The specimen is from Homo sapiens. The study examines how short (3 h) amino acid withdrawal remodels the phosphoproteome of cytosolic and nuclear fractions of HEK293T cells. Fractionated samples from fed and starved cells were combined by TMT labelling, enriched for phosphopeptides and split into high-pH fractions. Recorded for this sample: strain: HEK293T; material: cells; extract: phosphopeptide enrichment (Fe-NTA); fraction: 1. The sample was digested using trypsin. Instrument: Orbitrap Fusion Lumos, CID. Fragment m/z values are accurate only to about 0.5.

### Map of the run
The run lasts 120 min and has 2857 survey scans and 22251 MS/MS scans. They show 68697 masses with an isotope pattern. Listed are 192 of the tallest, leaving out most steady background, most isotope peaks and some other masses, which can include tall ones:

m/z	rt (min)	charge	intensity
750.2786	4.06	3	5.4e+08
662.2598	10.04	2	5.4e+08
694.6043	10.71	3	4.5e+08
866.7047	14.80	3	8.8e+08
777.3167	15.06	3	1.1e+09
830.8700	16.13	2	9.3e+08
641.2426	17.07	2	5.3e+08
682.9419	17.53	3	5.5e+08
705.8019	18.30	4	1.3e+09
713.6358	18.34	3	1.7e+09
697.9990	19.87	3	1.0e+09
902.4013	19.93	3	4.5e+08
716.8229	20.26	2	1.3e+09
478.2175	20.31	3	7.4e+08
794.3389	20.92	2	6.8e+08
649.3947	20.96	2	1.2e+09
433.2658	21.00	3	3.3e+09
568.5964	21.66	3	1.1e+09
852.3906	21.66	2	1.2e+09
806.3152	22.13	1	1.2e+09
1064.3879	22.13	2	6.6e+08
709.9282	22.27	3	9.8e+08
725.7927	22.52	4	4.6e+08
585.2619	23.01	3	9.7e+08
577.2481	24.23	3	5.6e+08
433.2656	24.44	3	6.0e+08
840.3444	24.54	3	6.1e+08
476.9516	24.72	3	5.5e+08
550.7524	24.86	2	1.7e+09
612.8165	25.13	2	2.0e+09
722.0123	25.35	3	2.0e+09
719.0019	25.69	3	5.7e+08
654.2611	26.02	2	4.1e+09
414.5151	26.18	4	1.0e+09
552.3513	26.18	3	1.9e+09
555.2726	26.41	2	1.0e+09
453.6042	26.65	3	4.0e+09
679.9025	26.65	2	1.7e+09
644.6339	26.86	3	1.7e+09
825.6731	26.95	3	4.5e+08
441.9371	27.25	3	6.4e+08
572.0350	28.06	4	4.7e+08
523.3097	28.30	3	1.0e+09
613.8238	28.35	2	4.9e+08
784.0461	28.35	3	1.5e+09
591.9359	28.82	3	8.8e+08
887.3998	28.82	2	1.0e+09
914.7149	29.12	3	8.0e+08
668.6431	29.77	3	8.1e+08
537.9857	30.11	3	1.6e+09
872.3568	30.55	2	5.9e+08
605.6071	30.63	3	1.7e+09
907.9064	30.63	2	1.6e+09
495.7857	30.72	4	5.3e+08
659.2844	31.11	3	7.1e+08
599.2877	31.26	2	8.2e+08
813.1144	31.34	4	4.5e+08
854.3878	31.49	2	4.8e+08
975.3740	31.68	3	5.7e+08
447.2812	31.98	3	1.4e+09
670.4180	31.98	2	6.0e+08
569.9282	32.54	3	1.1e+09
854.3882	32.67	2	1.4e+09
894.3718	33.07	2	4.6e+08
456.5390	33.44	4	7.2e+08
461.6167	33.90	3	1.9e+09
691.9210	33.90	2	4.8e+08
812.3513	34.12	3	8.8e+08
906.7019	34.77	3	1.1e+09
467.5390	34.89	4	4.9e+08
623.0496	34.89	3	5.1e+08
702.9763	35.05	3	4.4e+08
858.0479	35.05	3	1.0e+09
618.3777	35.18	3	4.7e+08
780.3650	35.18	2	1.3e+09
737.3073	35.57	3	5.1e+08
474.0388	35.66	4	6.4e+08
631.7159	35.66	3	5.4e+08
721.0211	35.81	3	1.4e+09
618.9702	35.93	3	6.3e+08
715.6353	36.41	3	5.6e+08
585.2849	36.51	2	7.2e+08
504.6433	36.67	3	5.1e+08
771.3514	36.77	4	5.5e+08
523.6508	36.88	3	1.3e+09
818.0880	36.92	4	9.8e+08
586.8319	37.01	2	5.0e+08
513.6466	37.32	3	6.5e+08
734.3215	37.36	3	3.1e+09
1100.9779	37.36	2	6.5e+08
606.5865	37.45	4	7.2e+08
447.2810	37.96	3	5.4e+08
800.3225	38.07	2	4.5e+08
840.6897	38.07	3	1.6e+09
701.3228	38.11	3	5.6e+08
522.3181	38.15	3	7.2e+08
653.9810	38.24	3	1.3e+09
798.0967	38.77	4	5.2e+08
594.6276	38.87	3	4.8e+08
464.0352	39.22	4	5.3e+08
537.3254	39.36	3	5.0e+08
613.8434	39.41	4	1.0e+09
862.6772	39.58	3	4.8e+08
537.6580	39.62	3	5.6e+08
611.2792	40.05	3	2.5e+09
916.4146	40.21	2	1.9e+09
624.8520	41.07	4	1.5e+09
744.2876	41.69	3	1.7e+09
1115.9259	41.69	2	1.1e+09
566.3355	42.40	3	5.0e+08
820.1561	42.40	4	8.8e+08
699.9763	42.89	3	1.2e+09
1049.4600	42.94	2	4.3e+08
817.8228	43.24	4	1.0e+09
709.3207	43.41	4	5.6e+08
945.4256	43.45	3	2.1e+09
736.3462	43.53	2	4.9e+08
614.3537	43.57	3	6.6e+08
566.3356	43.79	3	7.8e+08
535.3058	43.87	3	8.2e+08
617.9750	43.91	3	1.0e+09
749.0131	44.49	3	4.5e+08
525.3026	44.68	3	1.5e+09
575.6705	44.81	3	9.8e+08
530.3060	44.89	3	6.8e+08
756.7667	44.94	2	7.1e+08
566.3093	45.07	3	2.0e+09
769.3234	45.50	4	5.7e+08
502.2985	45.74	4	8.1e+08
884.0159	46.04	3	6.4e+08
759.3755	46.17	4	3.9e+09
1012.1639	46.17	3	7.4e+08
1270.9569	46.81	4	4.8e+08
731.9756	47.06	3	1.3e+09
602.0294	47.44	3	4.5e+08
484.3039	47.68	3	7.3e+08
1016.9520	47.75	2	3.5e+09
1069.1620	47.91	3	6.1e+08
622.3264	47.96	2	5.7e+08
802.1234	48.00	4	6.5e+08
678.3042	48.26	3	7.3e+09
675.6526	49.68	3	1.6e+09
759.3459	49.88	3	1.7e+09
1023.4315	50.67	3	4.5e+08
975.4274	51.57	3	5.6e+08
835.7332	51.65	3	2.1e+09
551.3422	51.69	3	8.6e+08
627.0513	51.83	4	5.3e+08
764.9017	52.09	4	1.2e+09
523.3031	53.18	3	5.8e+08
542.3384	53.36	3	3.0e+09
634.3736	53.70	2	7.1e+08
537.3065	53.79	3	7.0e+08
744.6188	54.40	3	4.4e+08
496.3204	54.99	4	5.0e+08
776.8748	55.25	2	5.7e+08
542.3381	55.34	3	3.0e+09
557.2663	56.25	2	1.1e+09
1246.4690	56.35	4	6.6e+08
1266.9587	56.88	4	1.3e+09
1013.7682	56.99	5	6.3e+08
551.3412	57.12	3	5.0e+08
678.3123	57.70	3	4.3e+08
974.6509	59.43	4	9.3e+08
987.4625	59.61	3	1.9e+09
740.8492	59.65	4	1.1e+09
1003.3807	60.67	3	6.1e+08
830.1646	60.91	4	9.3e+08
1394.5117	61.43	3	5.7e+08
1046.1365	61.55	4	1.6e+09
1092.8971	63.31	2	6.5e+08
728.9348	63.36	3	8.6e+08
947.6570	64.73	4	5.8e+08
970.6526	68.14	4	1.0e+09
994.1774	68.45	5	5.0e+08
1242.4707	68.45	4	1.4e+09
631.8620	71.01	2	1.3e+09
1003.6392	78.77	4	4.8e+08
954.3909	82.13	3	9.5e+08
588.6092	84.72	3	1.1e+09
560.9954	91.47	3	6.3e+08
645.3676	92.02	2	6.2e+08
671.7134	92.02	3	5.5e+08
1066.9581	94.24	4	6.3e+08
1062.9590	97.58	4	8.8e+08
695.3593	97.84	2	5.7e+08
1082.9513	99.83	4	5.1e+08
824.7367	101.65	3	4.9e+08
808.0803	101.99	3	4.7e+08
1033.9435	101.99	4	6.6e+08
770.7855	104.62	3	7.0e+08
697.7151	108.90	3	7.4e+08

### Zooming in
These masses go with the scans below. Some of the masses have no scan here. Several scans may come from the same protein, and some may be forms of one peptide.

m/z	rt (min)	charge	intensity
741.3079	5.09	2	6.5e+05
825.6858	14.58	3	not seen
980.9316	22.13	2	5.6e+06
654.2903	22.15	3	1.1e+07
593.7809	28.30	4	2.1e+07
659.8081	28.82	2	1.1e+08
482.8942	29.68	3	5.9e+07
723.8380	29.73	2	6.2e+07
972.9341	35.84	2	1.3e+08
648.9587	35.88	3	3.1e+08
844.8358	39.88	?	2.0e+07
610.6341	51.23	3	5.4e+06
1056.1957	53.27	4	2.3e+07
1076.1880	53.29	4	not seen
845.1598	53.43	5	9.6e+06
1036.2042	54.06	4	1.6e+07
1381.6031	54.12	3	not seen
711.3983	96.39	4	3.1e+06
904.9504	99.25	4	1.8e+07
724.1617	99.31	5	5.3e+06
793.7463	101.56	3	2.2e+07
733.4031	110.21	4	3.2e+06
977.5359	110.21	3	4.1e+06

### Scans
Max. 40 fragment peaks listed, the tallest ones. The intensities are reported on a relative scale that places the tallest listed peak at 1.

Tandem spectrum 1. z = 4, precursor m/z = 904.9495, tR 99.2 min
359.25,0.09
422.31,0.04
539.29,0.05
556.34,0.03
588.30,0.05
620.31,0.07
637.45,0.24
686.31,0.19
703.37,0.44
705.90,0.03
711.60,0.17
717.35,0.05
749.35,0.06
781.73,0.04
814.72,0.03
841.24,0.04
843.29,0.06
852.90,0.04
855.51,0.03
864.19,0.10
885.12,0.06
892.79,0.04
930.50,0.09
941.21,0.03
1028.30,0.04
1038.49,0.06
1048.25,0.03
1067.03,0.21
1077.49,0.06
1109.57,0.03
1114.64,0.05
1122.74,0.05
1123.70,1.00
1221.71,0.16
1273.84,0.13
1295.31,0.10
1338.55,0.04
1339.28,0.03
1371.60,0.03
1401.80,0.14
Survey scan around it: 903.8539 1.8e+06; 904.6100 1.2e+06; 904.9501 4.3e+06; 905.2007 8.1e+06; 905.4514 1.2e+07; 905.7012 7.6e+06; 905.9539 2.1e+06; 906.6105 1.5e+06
Peak assignments: y3 +PM(+15.99)K(+229.16) = 620.31 | y4 +P = 717.35 | y6 +GS(+79.97) = 941.21 | y7 +S = 1028.30 | y8^2 +F = 588.30 | y10 +PV = 1371.60 | y10^2 = 686.31 | b8^2 = 703.37 | b11^2 +PSD = 852.90 | b14^2 +NEQ = 1038.49 | b15^2 +G = 1067.03 | b16^2 +L = 1123.70 | b18^2 +PV = 1221.71 | b19^2 +F = 1295.31 | b20^2 +S = 1338.55 | y6-98 = 843.29 | y6-98^2 = 422.31 | y7-98 = 930.50 | y8-98 = 1077.49 | y8-98^2 = 539.29 | y10-98 = 1273.84 | y10-98^2 = 637.45 | b16-18^2 = 1114.64 | b22-98^2 = 1401.80 | y4^2 or y1-17 = 359.25
Candidates, best first:
1) (+229.16)-SWSEESLK(+229.16)PSDNEQGLPVFSGS(+79.97)PPM(+15.99)K(+229.16)	85%
2) something unlisted	15%
Protein: BCL-6 corepressor (BCOR, Q6W2J9)

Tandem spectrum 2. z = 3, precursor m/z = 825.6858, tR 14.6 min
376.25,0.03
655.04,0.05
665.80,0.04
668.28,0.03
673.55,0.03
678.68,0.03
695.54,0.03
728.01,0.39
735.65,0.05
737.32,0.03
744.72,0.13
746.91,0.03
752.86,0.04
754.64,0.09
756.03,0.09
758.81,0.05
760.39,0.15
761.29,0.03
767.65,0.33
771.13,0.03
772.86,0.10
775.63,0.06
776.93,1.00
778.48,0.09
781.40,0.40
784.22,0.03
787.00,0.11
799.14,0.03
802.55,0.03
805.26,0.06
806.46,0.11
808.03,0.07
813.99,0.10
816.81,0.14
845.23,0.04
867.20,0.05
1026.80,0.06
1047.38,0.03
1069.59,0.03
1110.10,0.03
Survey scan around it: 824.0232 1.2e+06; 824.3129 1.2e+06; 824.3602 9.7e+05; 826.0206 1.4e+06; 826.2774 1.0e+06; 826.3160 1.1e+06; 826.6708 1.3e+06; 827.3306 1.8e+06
Peak assignments: none
Candidates, best first: unidentified

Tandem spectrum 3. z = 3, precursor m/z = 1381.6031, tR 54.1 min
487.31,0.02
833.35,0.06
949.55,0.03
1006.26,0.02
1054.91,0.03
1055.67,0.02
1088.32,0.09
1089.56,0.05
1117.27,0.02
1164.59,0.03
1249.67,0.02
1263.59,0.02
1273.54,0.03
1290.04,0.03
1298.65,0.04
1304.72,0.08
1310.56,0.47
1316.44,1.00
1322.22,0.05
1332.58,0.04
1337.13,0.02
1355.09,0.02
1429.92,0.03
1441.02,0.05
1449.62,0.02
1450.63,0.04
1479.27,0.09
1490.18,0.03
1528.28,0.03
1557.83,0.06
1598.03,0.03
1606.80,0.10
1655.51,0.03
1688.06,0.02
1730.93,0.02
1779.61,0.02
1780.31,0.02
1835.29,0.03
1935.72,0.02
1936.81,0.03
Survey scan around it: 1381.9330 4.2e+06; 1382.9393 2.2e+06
Peak assignments: y5 = 833.35 | y8 +SED = 1164.59 | y9 +V = 1263.59 | y11 +GE = 1449.62 | y15 = 1936.81 | y22^2 = 1528.28 | b2 +(+229.16)-EQ = 487.31 | b7 = 1088.32 | b9 +AN = 1273.54 | b17^2 = 1290.04 | b21^2 = 1490.18 | b23^2 +SE = 1598.03 | b24^2 +D = 1655.51 | y22-98^2 = 1479.27 | b14-98^2 = 1054.91 | b18-98^2 = 1298.65 | b24-98^2 = 1606.80 | b28-98^2 = 1835.29
Candidates, best first:
1) (+229.16)-EQPEMEDANS(+79.97)EK(+229.16)S(+79.97)INEEN(+0.98)GEVSEDQSQNK(+229.16)	85%
2) (+229.16)-EQPEMEDANS(+79.97)EK(+229.16)S(+79.97)IN(+0.98)EENGEVSEDQSQNK(+229.16)	5%
Protein: Serine/threonine-protein kinase PRP4 homolog (PRP4K, Q13523)

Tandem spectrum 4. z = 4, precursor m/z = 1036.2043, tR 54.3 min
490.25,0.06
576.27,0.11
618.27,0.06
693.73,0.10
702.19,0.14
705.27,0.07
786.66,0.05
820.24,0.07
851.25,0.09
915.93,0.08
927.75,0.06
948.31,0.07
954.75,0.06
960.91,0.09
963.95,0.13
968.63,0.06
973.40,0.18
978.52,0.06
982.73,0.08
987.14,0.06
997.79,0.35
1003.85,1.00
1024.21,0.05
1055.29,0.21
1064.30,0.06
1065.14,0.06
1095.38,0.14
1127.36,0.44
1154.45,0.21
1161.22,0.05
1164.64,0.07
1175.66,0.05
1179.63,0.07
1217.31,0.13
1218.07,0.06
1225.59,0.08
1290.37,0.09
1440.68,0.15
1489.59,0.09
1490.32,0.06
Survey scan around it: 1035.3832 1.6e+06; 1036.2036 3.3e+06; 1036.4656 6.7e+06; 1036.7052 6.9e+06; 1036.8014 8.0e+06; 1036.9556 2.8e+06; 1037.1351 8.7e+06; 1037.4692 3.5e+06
Peak assignments: y2 +NK(+229.16) = 490.25 | y3 +Q = 618.27 | y4 +S = 705.27 | y6 +DQ = 948.31 | y8 +SE = 1164.64 | y15^2 = 968.63 | b6 = 973.40 | b12^2 = 963.95 | b15^2 +S(+79.97)IN = 1161.22 | b16^2 +E = 1225.59 | b17^2 +E = 1290.37 | b21^2 = 1489.59 | y26-98^3 = 1154.45 | b14-98^2 = 1055.29 | b14-17^2 or b14-18^2 = 1095.38
Candidates, best first:
1) (+229.16)-EQPEMEDANS(+79.97)EK(+229.16)S(+79.97)INEENGEVSEDQSQNK(+229.16)	80%
2) something unlisted	20%
Protein: Serine/threonine-protein kinase PRP4 homolog (PRP4K, Q13523), if the peptide is right

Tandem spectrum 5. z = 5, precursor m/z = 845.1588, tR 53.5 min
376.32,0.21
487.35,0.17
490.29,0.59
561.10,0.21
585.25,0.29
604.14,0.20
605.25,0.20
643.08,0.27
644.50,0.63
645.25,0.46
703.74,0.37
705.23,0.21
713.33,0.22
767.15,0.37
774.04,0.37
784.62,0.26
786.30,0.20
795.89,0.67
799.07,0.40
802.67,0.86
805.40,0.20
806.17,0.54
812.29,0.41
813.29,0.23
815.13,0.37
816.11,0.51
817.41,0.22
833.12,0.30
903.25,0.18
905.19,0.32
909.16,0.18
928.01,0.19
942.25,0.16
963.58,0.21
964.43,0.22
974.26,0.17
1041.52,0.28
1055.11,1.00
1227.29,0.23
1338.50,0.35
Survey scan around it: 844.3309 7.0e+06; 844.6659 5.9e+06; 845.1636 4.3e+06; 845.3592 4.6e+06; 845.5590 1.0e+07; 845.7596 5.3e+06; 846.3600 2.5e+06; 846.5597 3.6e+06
Peak assignments: y1 +K(+229.16) = 376.32 | y2 +N = 490.29 | y4 +SQ = 705.23 | b4 = 713.33 | b14-98^2 = 1055.11 | b2 or b6^2 = 487.35
Candidates, best first:
1) (+229.16)-EQPEMEDANS(+79.97)EK(+229.16)S(+79.97)INEENGEVS(+79.97)EDQSQNK(+229.16)	30%
2) (+229.16)-EQPEMEDANS(+79.97)EK(+229.16)SINEENGEVS(+79.97)EDQS(+79.97)QNK(+229.16)	20%
3) (+229.16)-EQPEMEDANSEK(+229.16)S(+79.97)INEENGEVS(+79.97)EDQS(+79.97)QNK(+229.16)	15%
4) (+229.16)-EQPEMEDANS(+79.97)EK(+229.16)S(+79.97)INEENGEVSEDQS(+79.97)QNK(+229.16)	10%
5) something unlisted	25%
Protein: Serine/threonine-protein kinase PRP4 homolog (PRP4K, Q13523), if the peptide is right

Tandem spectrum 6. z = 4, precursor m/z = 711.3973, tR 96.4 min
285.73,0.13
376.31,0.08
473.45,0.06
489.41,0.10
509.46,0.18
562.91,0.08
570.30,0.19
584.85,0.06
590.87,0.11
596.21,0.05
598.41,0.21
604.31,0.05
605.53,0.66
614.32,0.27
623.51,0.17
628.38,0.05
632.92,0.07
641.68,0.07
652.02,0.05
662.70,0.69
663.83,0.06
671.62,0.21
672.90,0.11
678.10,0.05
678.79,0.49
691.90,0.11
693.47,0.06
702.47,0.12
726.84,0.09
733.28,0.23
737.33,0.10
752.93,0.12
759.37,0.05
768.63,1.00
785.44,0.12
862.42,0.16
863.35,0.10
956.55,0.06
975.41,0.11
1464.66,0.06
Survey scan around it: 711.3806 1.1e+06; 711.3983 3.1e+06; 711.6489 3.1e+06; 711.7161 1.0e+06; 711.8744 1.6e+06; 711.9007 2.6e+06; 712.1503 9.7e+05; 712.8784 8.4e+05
Peak assignments: y1 +K(+229.16) = 376.31 | y2 +L = 489.41 | y3 +D = 604.31 | y4 +E = 733.28 | y5 +E = 862.42 | y6 +L = 975.41 | y8^2 +PH = 605.53 | b5^2 = 509.46 | b7^2 +PL = 614.32 | b8^2 +P = 662.70 | b9^2 +Q = 726.84 | b12^3 +T(+79.97)PH = 623.51 | b16^3 = 785.44 | y11-98^2 = 759.37 | b10-98^2 = 768.63 | b12-98^3 = 590.87 | b13-98^3 = 628.38 | b14-98^3 = 671.62 | b16-98^3 = 752.93 | y5 13C = 863.35
Candidates, best first:
1) (+229.16)-YGPLK(+229.16)PLPQT(+79.97)PHLEEDLK(+229.16)	99%
Protein: Myb-related protein B (MYBL2, P10244)

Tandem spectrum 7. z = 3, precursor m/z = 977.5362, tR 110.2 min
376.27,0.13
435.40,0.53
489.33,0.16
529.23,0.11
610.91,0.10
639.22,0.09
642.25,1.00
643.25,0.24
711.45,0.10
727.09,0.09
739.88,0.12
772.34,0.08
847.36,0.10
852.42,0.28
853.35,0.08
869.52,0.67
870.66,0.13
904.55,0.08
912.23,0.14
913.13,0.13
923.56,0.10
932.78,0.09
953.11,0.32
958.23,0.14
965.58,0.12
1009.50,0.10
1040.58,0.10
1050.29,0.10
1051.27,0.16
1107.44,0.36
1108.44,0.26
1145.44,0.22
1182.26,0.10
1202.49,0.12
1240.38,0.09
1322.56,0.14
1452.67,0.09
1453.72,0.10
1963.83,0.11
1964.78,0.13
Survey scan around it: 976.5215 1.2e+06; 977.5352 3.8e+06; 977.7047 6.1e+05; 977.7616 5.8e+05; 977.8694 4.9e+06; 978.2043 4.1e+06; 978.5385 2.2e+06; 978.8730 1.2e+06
Peak assignments: y1 +K(+229.16) = 376.27 | y2 +L = 489.33 | y5 +PSV = 772.34 | y6 +P = 869.52 | y6^2 = 435.40 | y7 +T(+79.97) = 1050.29 | y8 +G = 1107.44 | y9^2 +I = 610.91 | y10^2 +G = 639.22 | y13^2 +GGS = 739.88 | y16^2 +TEV = 904.55 | y21^2 = 1145.44 | y24^2 +ELI = 1322.56 | b3 +(+229.16)-GEL = 529.23 | b4 +I = 642.25 | b6 +PI = 852.42 | b12 = 1452.67 | b12^2 = 727.09 | b17^2 = 912.23 | y8-98 = 1009.50 | y9-18 = 1202.49 | y12^2 or a5 = 711.45 | b16-18^2 or b16-17^2 = 847.36 | b4 13C = 643.25 | b6 13C = 853.35 | y6 13C = 870.66 | y8 13C = 1108.44
Candidates, best first:
1) (+229.16)-GELIPISPSTEVGGSGIGT(+79.97)PPSVLK(+229.16)	98%
Protein: Myb-related protein B (MYBL2, P10244)

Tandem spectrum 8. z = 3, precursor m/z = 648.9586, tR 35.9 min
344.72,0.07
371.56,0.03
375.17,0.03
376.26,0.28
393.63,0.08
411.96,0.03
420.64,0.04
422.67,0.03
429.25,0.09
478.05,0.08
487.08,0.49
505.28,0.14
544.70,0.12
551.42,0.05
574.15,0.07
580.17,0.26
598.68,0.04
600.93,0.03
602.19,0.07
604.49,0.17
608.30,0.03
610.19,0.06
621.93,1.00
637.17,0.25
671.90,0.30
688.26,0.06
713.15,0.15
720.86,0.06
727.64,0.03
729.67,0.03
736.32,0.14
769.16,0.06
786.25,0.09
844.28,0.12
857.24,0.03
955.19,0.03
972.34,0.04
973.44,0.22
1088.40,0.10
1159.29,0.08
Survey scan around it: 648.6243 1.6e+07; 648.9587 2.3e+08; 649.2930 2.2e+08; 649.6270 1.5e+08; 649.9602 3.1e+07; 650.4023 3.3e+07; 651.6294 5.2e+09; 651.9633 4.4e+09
Peak assignments: y1 +K(+229.16) = 376.26 | y2 +E = 505.28 | y4 +NS(+79.97) = 786.25 | y4^2 = 393.63 | y5 +A = 857.24 | y5^2 = 429.25 | y6 +D = 972.34 | y7^2 +E = 551.42 | y10^2 +PEM = 729.67 | b4 = 713.15 | b5 +M = 844.28 | b6 +E = 973.44 | b7 +D = 1088.40 | b7^2 = 544.70 | b8 +A = 1159.29 | b8^2 = 580.17 | b9^2 +N = 637.17 | y3-98 = 574.15 | y4-98 = 688.26 | y4-17 = 769.16 | y4-98^2 = 344.72 | b10-98^2 = 671.90 | b11-98^2 = 736.32
Candidates, best first:
1) (+229.16)-EQPEMEDANS(+79.97)EK(+229.16)	99%
Protein: Serine/threonine-protein kinase PRP4 homolog (PRP4K, Q13523)

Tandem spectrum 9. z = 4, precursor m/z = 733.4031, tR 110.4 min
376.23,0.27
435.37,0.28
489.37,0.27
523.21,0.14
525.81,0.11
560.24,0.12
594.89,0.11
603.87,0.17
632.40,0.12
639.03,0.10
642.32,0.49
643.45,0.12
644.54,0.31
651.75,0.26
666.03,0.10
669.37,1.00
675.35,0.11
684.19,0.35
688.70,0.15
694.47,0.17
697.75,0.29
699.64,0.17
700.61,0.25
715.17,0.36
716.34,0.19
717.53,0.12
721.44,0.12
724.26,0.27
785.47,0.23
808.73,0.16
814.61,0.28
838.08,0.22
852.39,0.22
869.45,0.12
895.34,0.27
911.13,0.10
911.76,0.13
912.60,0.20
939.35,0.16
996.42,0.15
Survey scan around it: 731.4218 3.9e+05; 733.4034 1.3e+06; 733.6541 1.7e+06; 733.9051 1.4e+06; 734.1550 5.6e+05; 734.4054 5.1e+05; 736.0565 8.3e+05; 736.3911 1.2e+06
The same neutral mass as scan 7, at another charge and at about the same time. Recurring here: scan 7's b4, b6, b17^2, y1, y2, y6 and y6^2.
Peak assignments: y1 +K(+229.16) = 376.23 | y2 +L = 489.37 | y4 +SV = 675.35 | y6 +PP = 869.45 | y6^2 = 435.37 | y7^2 +T(+79.97) = 525.81 | y18^2 = 996.42 | b4 = 642.32 | b6 +PI = 852.39 | b17^2 = 912.60 | b5-18 = 721.44 | b4 13C = 643.45
Candidates, best first:
1) (+229.16)-GELIPISPSTEVGGSGIGT(+79.97)PPSVLK(+229.16)	70%
2) (+229.16)-GELIPIS(+79.97)PSTEVGGSGIGTPPSVLK(+229.16)	5%
3) (+229.16)-GELIPISPS(+79.97)TEVGGSGIGTPPSVLK(+229.16)	5%
4) something unlisted	20%
Protein: Myb-related protein B (MYBL2, P10244)

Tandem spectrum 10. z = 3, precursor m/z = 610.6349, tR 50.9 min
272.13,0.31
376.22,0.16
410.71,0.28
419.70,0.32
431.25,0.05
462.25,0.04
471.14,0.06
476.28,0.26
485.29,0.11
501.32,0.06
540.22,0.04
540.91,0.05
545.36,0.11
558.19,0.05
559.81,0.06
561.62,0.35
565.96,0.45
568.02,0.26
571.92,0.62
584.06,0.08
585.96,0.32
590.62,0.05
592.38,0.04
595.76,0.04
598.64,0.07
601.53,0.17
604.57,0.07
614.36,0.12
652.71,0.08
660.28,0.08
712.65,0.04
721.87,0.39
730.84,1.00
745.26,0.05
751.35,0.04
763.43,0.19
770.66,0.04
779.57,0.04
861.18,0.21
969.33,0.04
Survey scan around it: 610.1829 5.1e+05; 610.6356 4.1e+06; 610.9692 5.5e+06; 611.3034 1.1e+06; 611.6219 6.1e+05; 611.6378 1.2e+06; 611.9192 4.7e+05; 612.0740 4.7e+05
Peak assignments: y2 +PR = 272.13 | y7 = 861.18 | y7^2 = 431.25 | y9^2 +SM = 540.22 | y12^2 +LLH = 721.87 | b3 +(+229.16)-ASL = 501.32 | b4 +L = 614.36 | b5 +H = 751.35 | b5^2 = 376.22 | b6^2 +S = 419.70 | b7 +M = 969.33 | b7^2 = 485.29 | b10^2 +PTH = 652.71 | y7-98 = 763.43 | y10-98^2 = 559.81 | b7-18^2 = 476.28 | b12-98^2 = 730.84 | b13-98^2 = 779.57
Candidates, best first:
1) (+229.16)-ASLLHSMPTHSS(+79.97)PR	95%
Protein: CLIP-associating protein 2 (CLASP2, O75122)

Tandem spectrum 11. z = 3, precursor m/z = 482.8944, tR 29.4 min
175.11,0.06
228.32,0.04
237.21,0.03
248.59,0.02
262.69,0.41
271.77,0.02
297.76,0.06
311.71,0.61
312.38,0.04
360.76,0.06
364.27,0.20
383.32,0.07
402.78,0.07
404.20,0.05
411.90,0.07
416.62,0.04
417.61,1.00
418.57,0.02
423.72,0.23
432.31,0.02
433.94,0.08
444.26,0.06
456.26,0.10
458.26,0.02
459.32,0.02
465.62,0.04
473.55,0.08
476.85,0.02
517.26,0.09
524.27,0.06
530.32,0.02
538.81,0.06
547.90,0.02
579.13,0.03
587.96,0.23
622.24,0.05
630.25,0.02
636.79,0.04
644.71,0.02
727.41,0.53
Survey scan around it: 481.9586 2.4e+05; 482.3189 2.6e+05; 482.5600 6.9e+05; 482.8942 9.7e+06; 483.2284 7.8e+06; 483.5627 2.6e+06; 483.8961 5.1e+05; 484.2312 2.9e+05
Peak assignments: y1 +R = 175.11 | y3 +ND = 404.20 | y4 +L = 517.26 | y6 +PL = 727.41 | y6^2 = 364.27 | b8^2 = 636.79 | b2-98^2 = 228.32 | b3-98 = 622.24 | b3-98^2 = 311.71 | b5-98^2 = 416.62 | b6-98^2 = 473.55 | b7-98^2 = 530.32 | b8-98^2 = 587.96
Candidates, best first:
1) (+229.16)-S(+79.97)RS(+79.97)PLLNDR	99%
Protein: Serine/threonine-protein kinase PRP4 homolog (PRP4K, Q13523)

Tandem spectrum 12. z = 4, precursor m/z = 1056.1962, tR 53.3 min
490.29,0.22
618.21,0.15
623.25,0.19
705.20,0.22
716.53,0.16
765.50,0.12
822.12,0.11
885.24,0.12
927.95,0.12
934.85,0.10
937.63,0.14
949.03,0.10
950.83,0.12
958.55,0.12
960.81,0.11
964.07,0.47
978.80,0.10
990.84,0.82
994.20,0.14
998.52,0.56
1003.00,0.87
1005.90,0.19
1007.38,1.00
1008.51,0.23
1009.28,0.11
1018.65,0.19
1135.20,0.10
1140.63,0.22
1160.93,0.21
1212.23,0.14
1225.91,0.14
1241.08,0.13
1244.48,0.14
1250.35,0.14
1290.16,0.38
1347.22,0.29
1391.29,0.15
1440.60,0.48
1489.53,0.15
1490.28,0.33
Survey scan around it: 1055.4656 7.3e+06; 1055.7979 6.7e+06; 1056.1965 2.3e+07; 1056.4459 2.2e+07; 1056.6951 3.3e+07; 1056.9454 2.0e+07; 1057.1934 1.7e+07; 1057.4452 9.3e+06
Peak assignments: y2 +NK(+229.16) = 490.29 | y3 +Q = 618.21 | y4 +S = 705.20 | y8 = 1244.48 | y11^2 +GEV = 765.50 | y18^3 = 885.24 | b12^2 = 964.07 | b15^2 +S(+79.97)IN = 1160.93 | b16^2 +E = 1225.91 | b17^2 +E = 1290.16 | b18^2 +N = 1347.22 | b21^2 +GEV = 1489.53 | y11-98^2 = 716.53 | b13-98^2 = 998.52 | b17-98^2 = 1241.08 | b20-98^2 = 1391.29 | y9-98^2 or y8^2 = 623.25 | b10 or b21-98^2 = 1440.60
Candidates, best first:
1) (+229.16)-EQPEMEDANS(+79.97)EK(+229.16)S(+79.97)INEENGEVS(+79.97)EDQSQNK(+229.16)	50%
2) (+229.16)-EQPEMEDANS(+79.97)EK(+229.16)S(+79.97)INEENGEVSEDQS(+79.97)QNK(+229.16)	20%
3) something unlisted	30%
Protein: Serine/threonine-protein kinase PRP4 homolog (PRP4K, Q13523), if the peptide is right

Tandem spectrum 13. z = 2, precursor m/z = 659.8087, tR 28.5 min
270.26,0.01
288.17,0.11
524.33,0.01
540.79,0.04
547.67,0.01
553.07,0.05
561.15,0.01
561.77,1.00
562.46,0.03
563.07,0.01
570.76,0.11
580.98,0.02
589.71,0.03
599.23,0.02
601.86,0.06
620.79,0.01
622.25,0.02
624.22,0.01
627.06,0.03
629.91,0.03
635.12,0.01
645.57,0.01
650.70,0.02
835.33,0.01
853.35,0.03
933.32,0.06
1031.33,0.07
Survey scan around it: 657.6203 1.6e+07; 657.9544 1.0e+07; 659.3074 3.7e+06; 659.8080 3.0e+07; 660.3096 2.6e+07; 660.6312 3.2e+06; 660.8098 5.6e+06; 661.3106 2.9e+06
Peak assignments: y2 +LR = 288.17 | y5 +PVD = 599.23 | b2 +(+229.16)-S(+79.97)R = 553.07 | b6 = 1031.33 | b3-98 = 622.25 | b6-98 = 933.32 | precursor-18^2 = 650.70
Candidates, best first:
1) (+229.16)-S(+79.97)RS(+79.97)PVDLR	90%
Protein: Serine/threonine-protein kinase PRP4 homolog (PRP4K, Q13523)

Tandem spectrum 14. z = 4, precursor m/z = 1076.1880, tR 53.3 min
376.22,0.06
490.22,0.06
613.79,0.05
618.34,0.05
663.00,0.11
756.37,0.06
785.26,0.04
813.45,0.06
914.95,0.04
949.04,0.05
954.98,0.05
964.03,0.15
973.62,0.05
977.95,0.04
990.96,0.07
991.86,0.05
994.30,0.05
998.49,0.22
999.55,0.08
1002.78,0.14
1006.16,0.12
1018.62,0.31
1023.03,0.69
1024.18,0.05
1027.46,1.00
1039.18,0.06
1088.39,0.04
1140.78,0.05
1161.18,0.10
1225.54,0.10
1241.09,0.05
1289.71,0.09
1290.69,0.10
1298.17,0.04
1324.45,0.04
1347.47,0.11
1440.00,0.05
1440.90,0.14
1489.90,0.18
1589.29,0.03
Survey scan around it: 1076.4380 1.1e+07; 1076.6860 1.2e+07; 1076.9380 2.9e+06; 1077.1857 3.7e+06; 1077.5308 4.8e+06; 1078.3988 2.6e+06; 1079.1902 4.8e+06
Compared with scan 3, the neutral mass is about 158.94 Da heavier. Shared peaks include scan 3's b7, b17^2 and b21^2.
Peak assignments: y1 +K(+229.16) = 376.22 | y2 +N = 490.22 | y3 +Q = 618.34 | y4 +S(+79.97) = 785.26 | y8 = 1324.45 | y8^2 = 663.00 | b6 = 973.62 | b7 +D = 1088.39 | b12^2 = 964.03 | b15^2 +S(+79.97)IN = 1161.18 | b16^2 +E = 1225.54 | b17^2 +E = 1289.71 | b18^2 +N = 1347.47 | b20^2 +GE = 1440.00 | b21^2 +V = 1489.90 | y8-98^2 = 613.79 | y11-98^2 = 756.37 | y12-98^2 = 813.45 | y20-98^3 = 977.95 | b12-98^2 = 914.95 | b13-98^2 = 998.49 | b17-98^2 = 1241.09 | b18-98^2 = 1298.17 | b21-98^2 = 1440.90
Candidates, best first:
1) (+229.16)-EQPEMEDANS(+79.97)EK(+229.16)S(+79.97)INEENGEVS(+79.97)EDQS(+79.97)QNK(+229.16)	85%
2) something unlisted	15%
Protein: Serine/threonine-protein kinase PRP4 homolog (PRP4K, Q13523)

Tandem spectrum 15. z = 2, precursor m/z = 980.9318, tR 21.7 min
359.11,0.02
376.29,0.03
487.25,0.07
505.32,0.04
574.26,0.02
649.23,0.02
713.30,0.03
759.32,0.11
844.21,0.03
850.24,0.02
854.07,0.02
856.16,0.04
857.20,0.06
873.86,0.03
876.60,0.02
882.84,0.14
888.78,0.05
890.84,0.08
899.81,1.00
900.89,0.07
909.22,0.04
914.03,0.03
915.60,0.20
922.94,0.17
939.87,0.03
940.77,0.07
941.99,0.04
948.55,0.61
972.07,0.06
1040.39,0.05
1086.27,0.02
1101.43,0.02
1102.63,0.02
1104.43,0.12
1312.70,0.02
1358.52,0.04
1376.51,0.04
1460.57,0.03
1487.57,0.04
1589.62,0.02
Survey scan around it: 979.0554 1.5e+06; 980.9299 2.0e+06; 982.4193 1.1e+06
Against scan 8, this peptide measures about 16.00 Da heavier. Shared peaks include scan 8's b4, y1 and y2. Moved by the same mass: that scan's b7 to 1104.43.
Peak assignments: y1 +K(+229.16) = 376.29 | y2 +E = 505.32 | y7 = 1101.43 | b1 +(+229.16)-E = 359.11 | b4 +QPE = 713.30 | b7 +M(+15.99)ED = 1104.43 | y3-98 = 574.26 | y5-98 = 759.32 | y10-98 = 1376.51 | b10-98 = 1358.52 | b11-98 = 1487.57 | precursor-18^2 = 972.07
Candidates, best first:
1) (+229.16)-EQPEM(+15.99)EDANS(+79.97)EK(+229.16)	90%
Protein: Serine/threonine-protein kinase PRP4 homolog (PRP4K, Q13523)

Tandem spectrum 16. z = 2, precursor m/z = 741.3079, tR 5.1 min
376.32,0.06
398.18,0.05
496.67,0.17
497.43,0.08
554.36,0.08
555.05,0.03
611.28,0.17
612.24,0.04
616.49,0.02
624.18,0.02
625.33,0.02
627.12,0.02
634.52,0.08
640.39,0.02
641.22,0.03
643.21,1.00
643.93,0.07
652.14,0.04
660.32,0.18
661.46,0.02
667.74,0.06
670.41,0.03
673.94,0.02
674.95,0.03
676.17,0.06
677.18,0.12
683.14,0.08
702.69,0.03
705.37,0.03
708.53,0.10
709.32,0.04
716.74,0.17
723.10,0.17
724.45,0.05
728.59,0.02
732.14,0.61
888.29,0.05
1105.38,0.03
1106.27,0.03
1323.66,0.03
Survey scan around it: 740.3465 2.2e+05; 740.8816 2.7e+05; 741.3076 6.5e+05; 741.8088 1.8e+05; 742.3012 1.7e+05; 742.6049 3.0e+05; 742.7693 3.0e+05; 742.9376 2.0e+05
Peak assignments: y5 = 624.18 | y9 = 1105.38 | b3 +(+229.16)-M(+15.99)VS(+79.97) = 643.21 | y4-98 = 398.18 | b6-98 = 888.29 | precursor-18^2 = 732.14
Candidates, best first:
1) (+229.16)-M(+15.99)VS(+79.97)QSQPGS(+79.97)R	50%
2) (+229.16)-M(+15.99)VSQS(+79.97)QPGS(+79.97)R	35%
3) something unlisted	15%
Protein: CLIP-associating protein 2 (CLASP2, O75122)

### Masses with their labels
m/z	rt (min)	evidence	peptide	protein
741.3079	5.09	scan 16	(+229.16)-M(+15.99)VS(+79.97)QSQPGS(+79.97)R (site uncertain)	CLASP2
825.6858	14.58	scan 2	unknown	-
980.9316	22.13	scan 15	(+229.16)-EQPEM(+15.99)EDANS(+79.97)EK(+229.16)	PRP4K
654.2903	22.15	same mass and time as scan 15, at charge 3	(+229.16)-EQPEM(+15.99)EDANS(+79.97)EK(+229.16)	PRP4K
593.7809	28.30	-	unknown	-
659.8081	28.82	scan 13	(+229.16)-S(+79.97)RS(+79.97)PVDLR	PRP4K
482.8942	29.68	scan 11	(+229.16)-S(+79.97)RS(+79.97)PLLNDR	PRP4K
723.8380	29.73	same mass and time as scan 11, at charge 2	(+229.16)-S(+79.97)RS(+79.97)PLLNDR	PRP4K
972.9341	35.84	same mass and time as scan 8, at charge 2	(+229.16)-EQPEMEDANS(+79.97)EK(+229.16)	PRP4K
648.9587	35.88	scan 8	(+229.16)-EQPEMEDANS(+79.97)EK(+229.16)	PRP4K
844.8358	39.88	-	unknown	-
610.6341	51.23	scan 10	(+229.16)-ASLLHSMPTHSS(+79.97)PR	CLASP2
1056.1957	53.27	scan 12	(+229.16)-EQPEMEDANS(+79.97)EK(+229.16)S(+79.97)INEENGEVS(+79.97)EDQSQNK(+229.16) (only a guess)	PRP4K, if the peptide is right
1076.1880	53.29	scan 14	(+229.16)-EQPEMEDANS(+79.97)EK(+229.16)S(+79.97)INEENGEVS(+79.97)EDQS(+79.97)QNK(+229.16)	PRP4K
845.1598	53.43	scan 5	(+229.16)-EQPEMEDANS(+79.97)EK(+229.16)S(+79.97)INEENGEVS(+79.97)EDQSQNK(+229.16) (only a guess)	PRP4K, if the peptide is right
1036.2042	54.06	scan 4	(+229.16)-EQPEMEDANS(+79.97)EK(+229.16)S(+79.97)INEENGEVSEDQSQNK(+229.16) (uncertain)	PRP4K, if the peptide is right
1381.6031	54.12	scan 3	(+229.16)-EQPEMEDANS(+79.97)EK(+229.16)S(+79.97)INEEN(+0.98)GEVSEDQSQNK(+229.16)	PRP4K
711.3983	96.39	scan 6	(+229.16)-YGPLK(+229.16)PLPQT(+79.97)PHLEEDLK(+229.16)	MYBL2
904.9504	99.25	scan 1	(+229.16)-SWSEESLK(+229.16)PSDNEQGLPVFSGS(+79.97)PPM(+15.99)K(+229.16)	BCOR
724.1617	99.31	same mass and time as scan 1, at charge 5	(+229.16)-SWSEESLK(+229.16)PSDNEQGLPVFSGS(+79.97)PPM(+15.99)K(+229.16)	BCOR
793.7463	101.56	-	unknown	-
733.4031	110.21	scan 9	(+229.16)-GELIPISPSTEVGGSGIGT(+79.97)PPSVLK(+229.16) (site uncertain)	MYBL2
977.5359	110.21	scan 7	(+229.16)-GELIPISPSTEVGGSGIGT(+79.97)PPSVLK(+229.16)	MYBL2

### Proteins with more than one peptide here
- Scans 3, 8, 11, 13, 14 and 15: 4 peptides of Serine/threonine-protein kinase PRP4 homolog (PRP4K, Q13523). These scans cover residues 11-39, 292-299 and 366-374 of its 1007 residues. Scans 4, 5 and 12 may belong here too.
- Scans 6, 7 and 9: 2 peptides of Myb-related protein B (MYBL2, P10244). These scans cover residues 387-411 and 529-546 of its 700 residues.
- Scans 10 and 16: 2 peptides of CLIP-associating protein 2 (CLASP2, O75122). These scans cover residues 451-460 and 1002-1015 of its 1294 residues.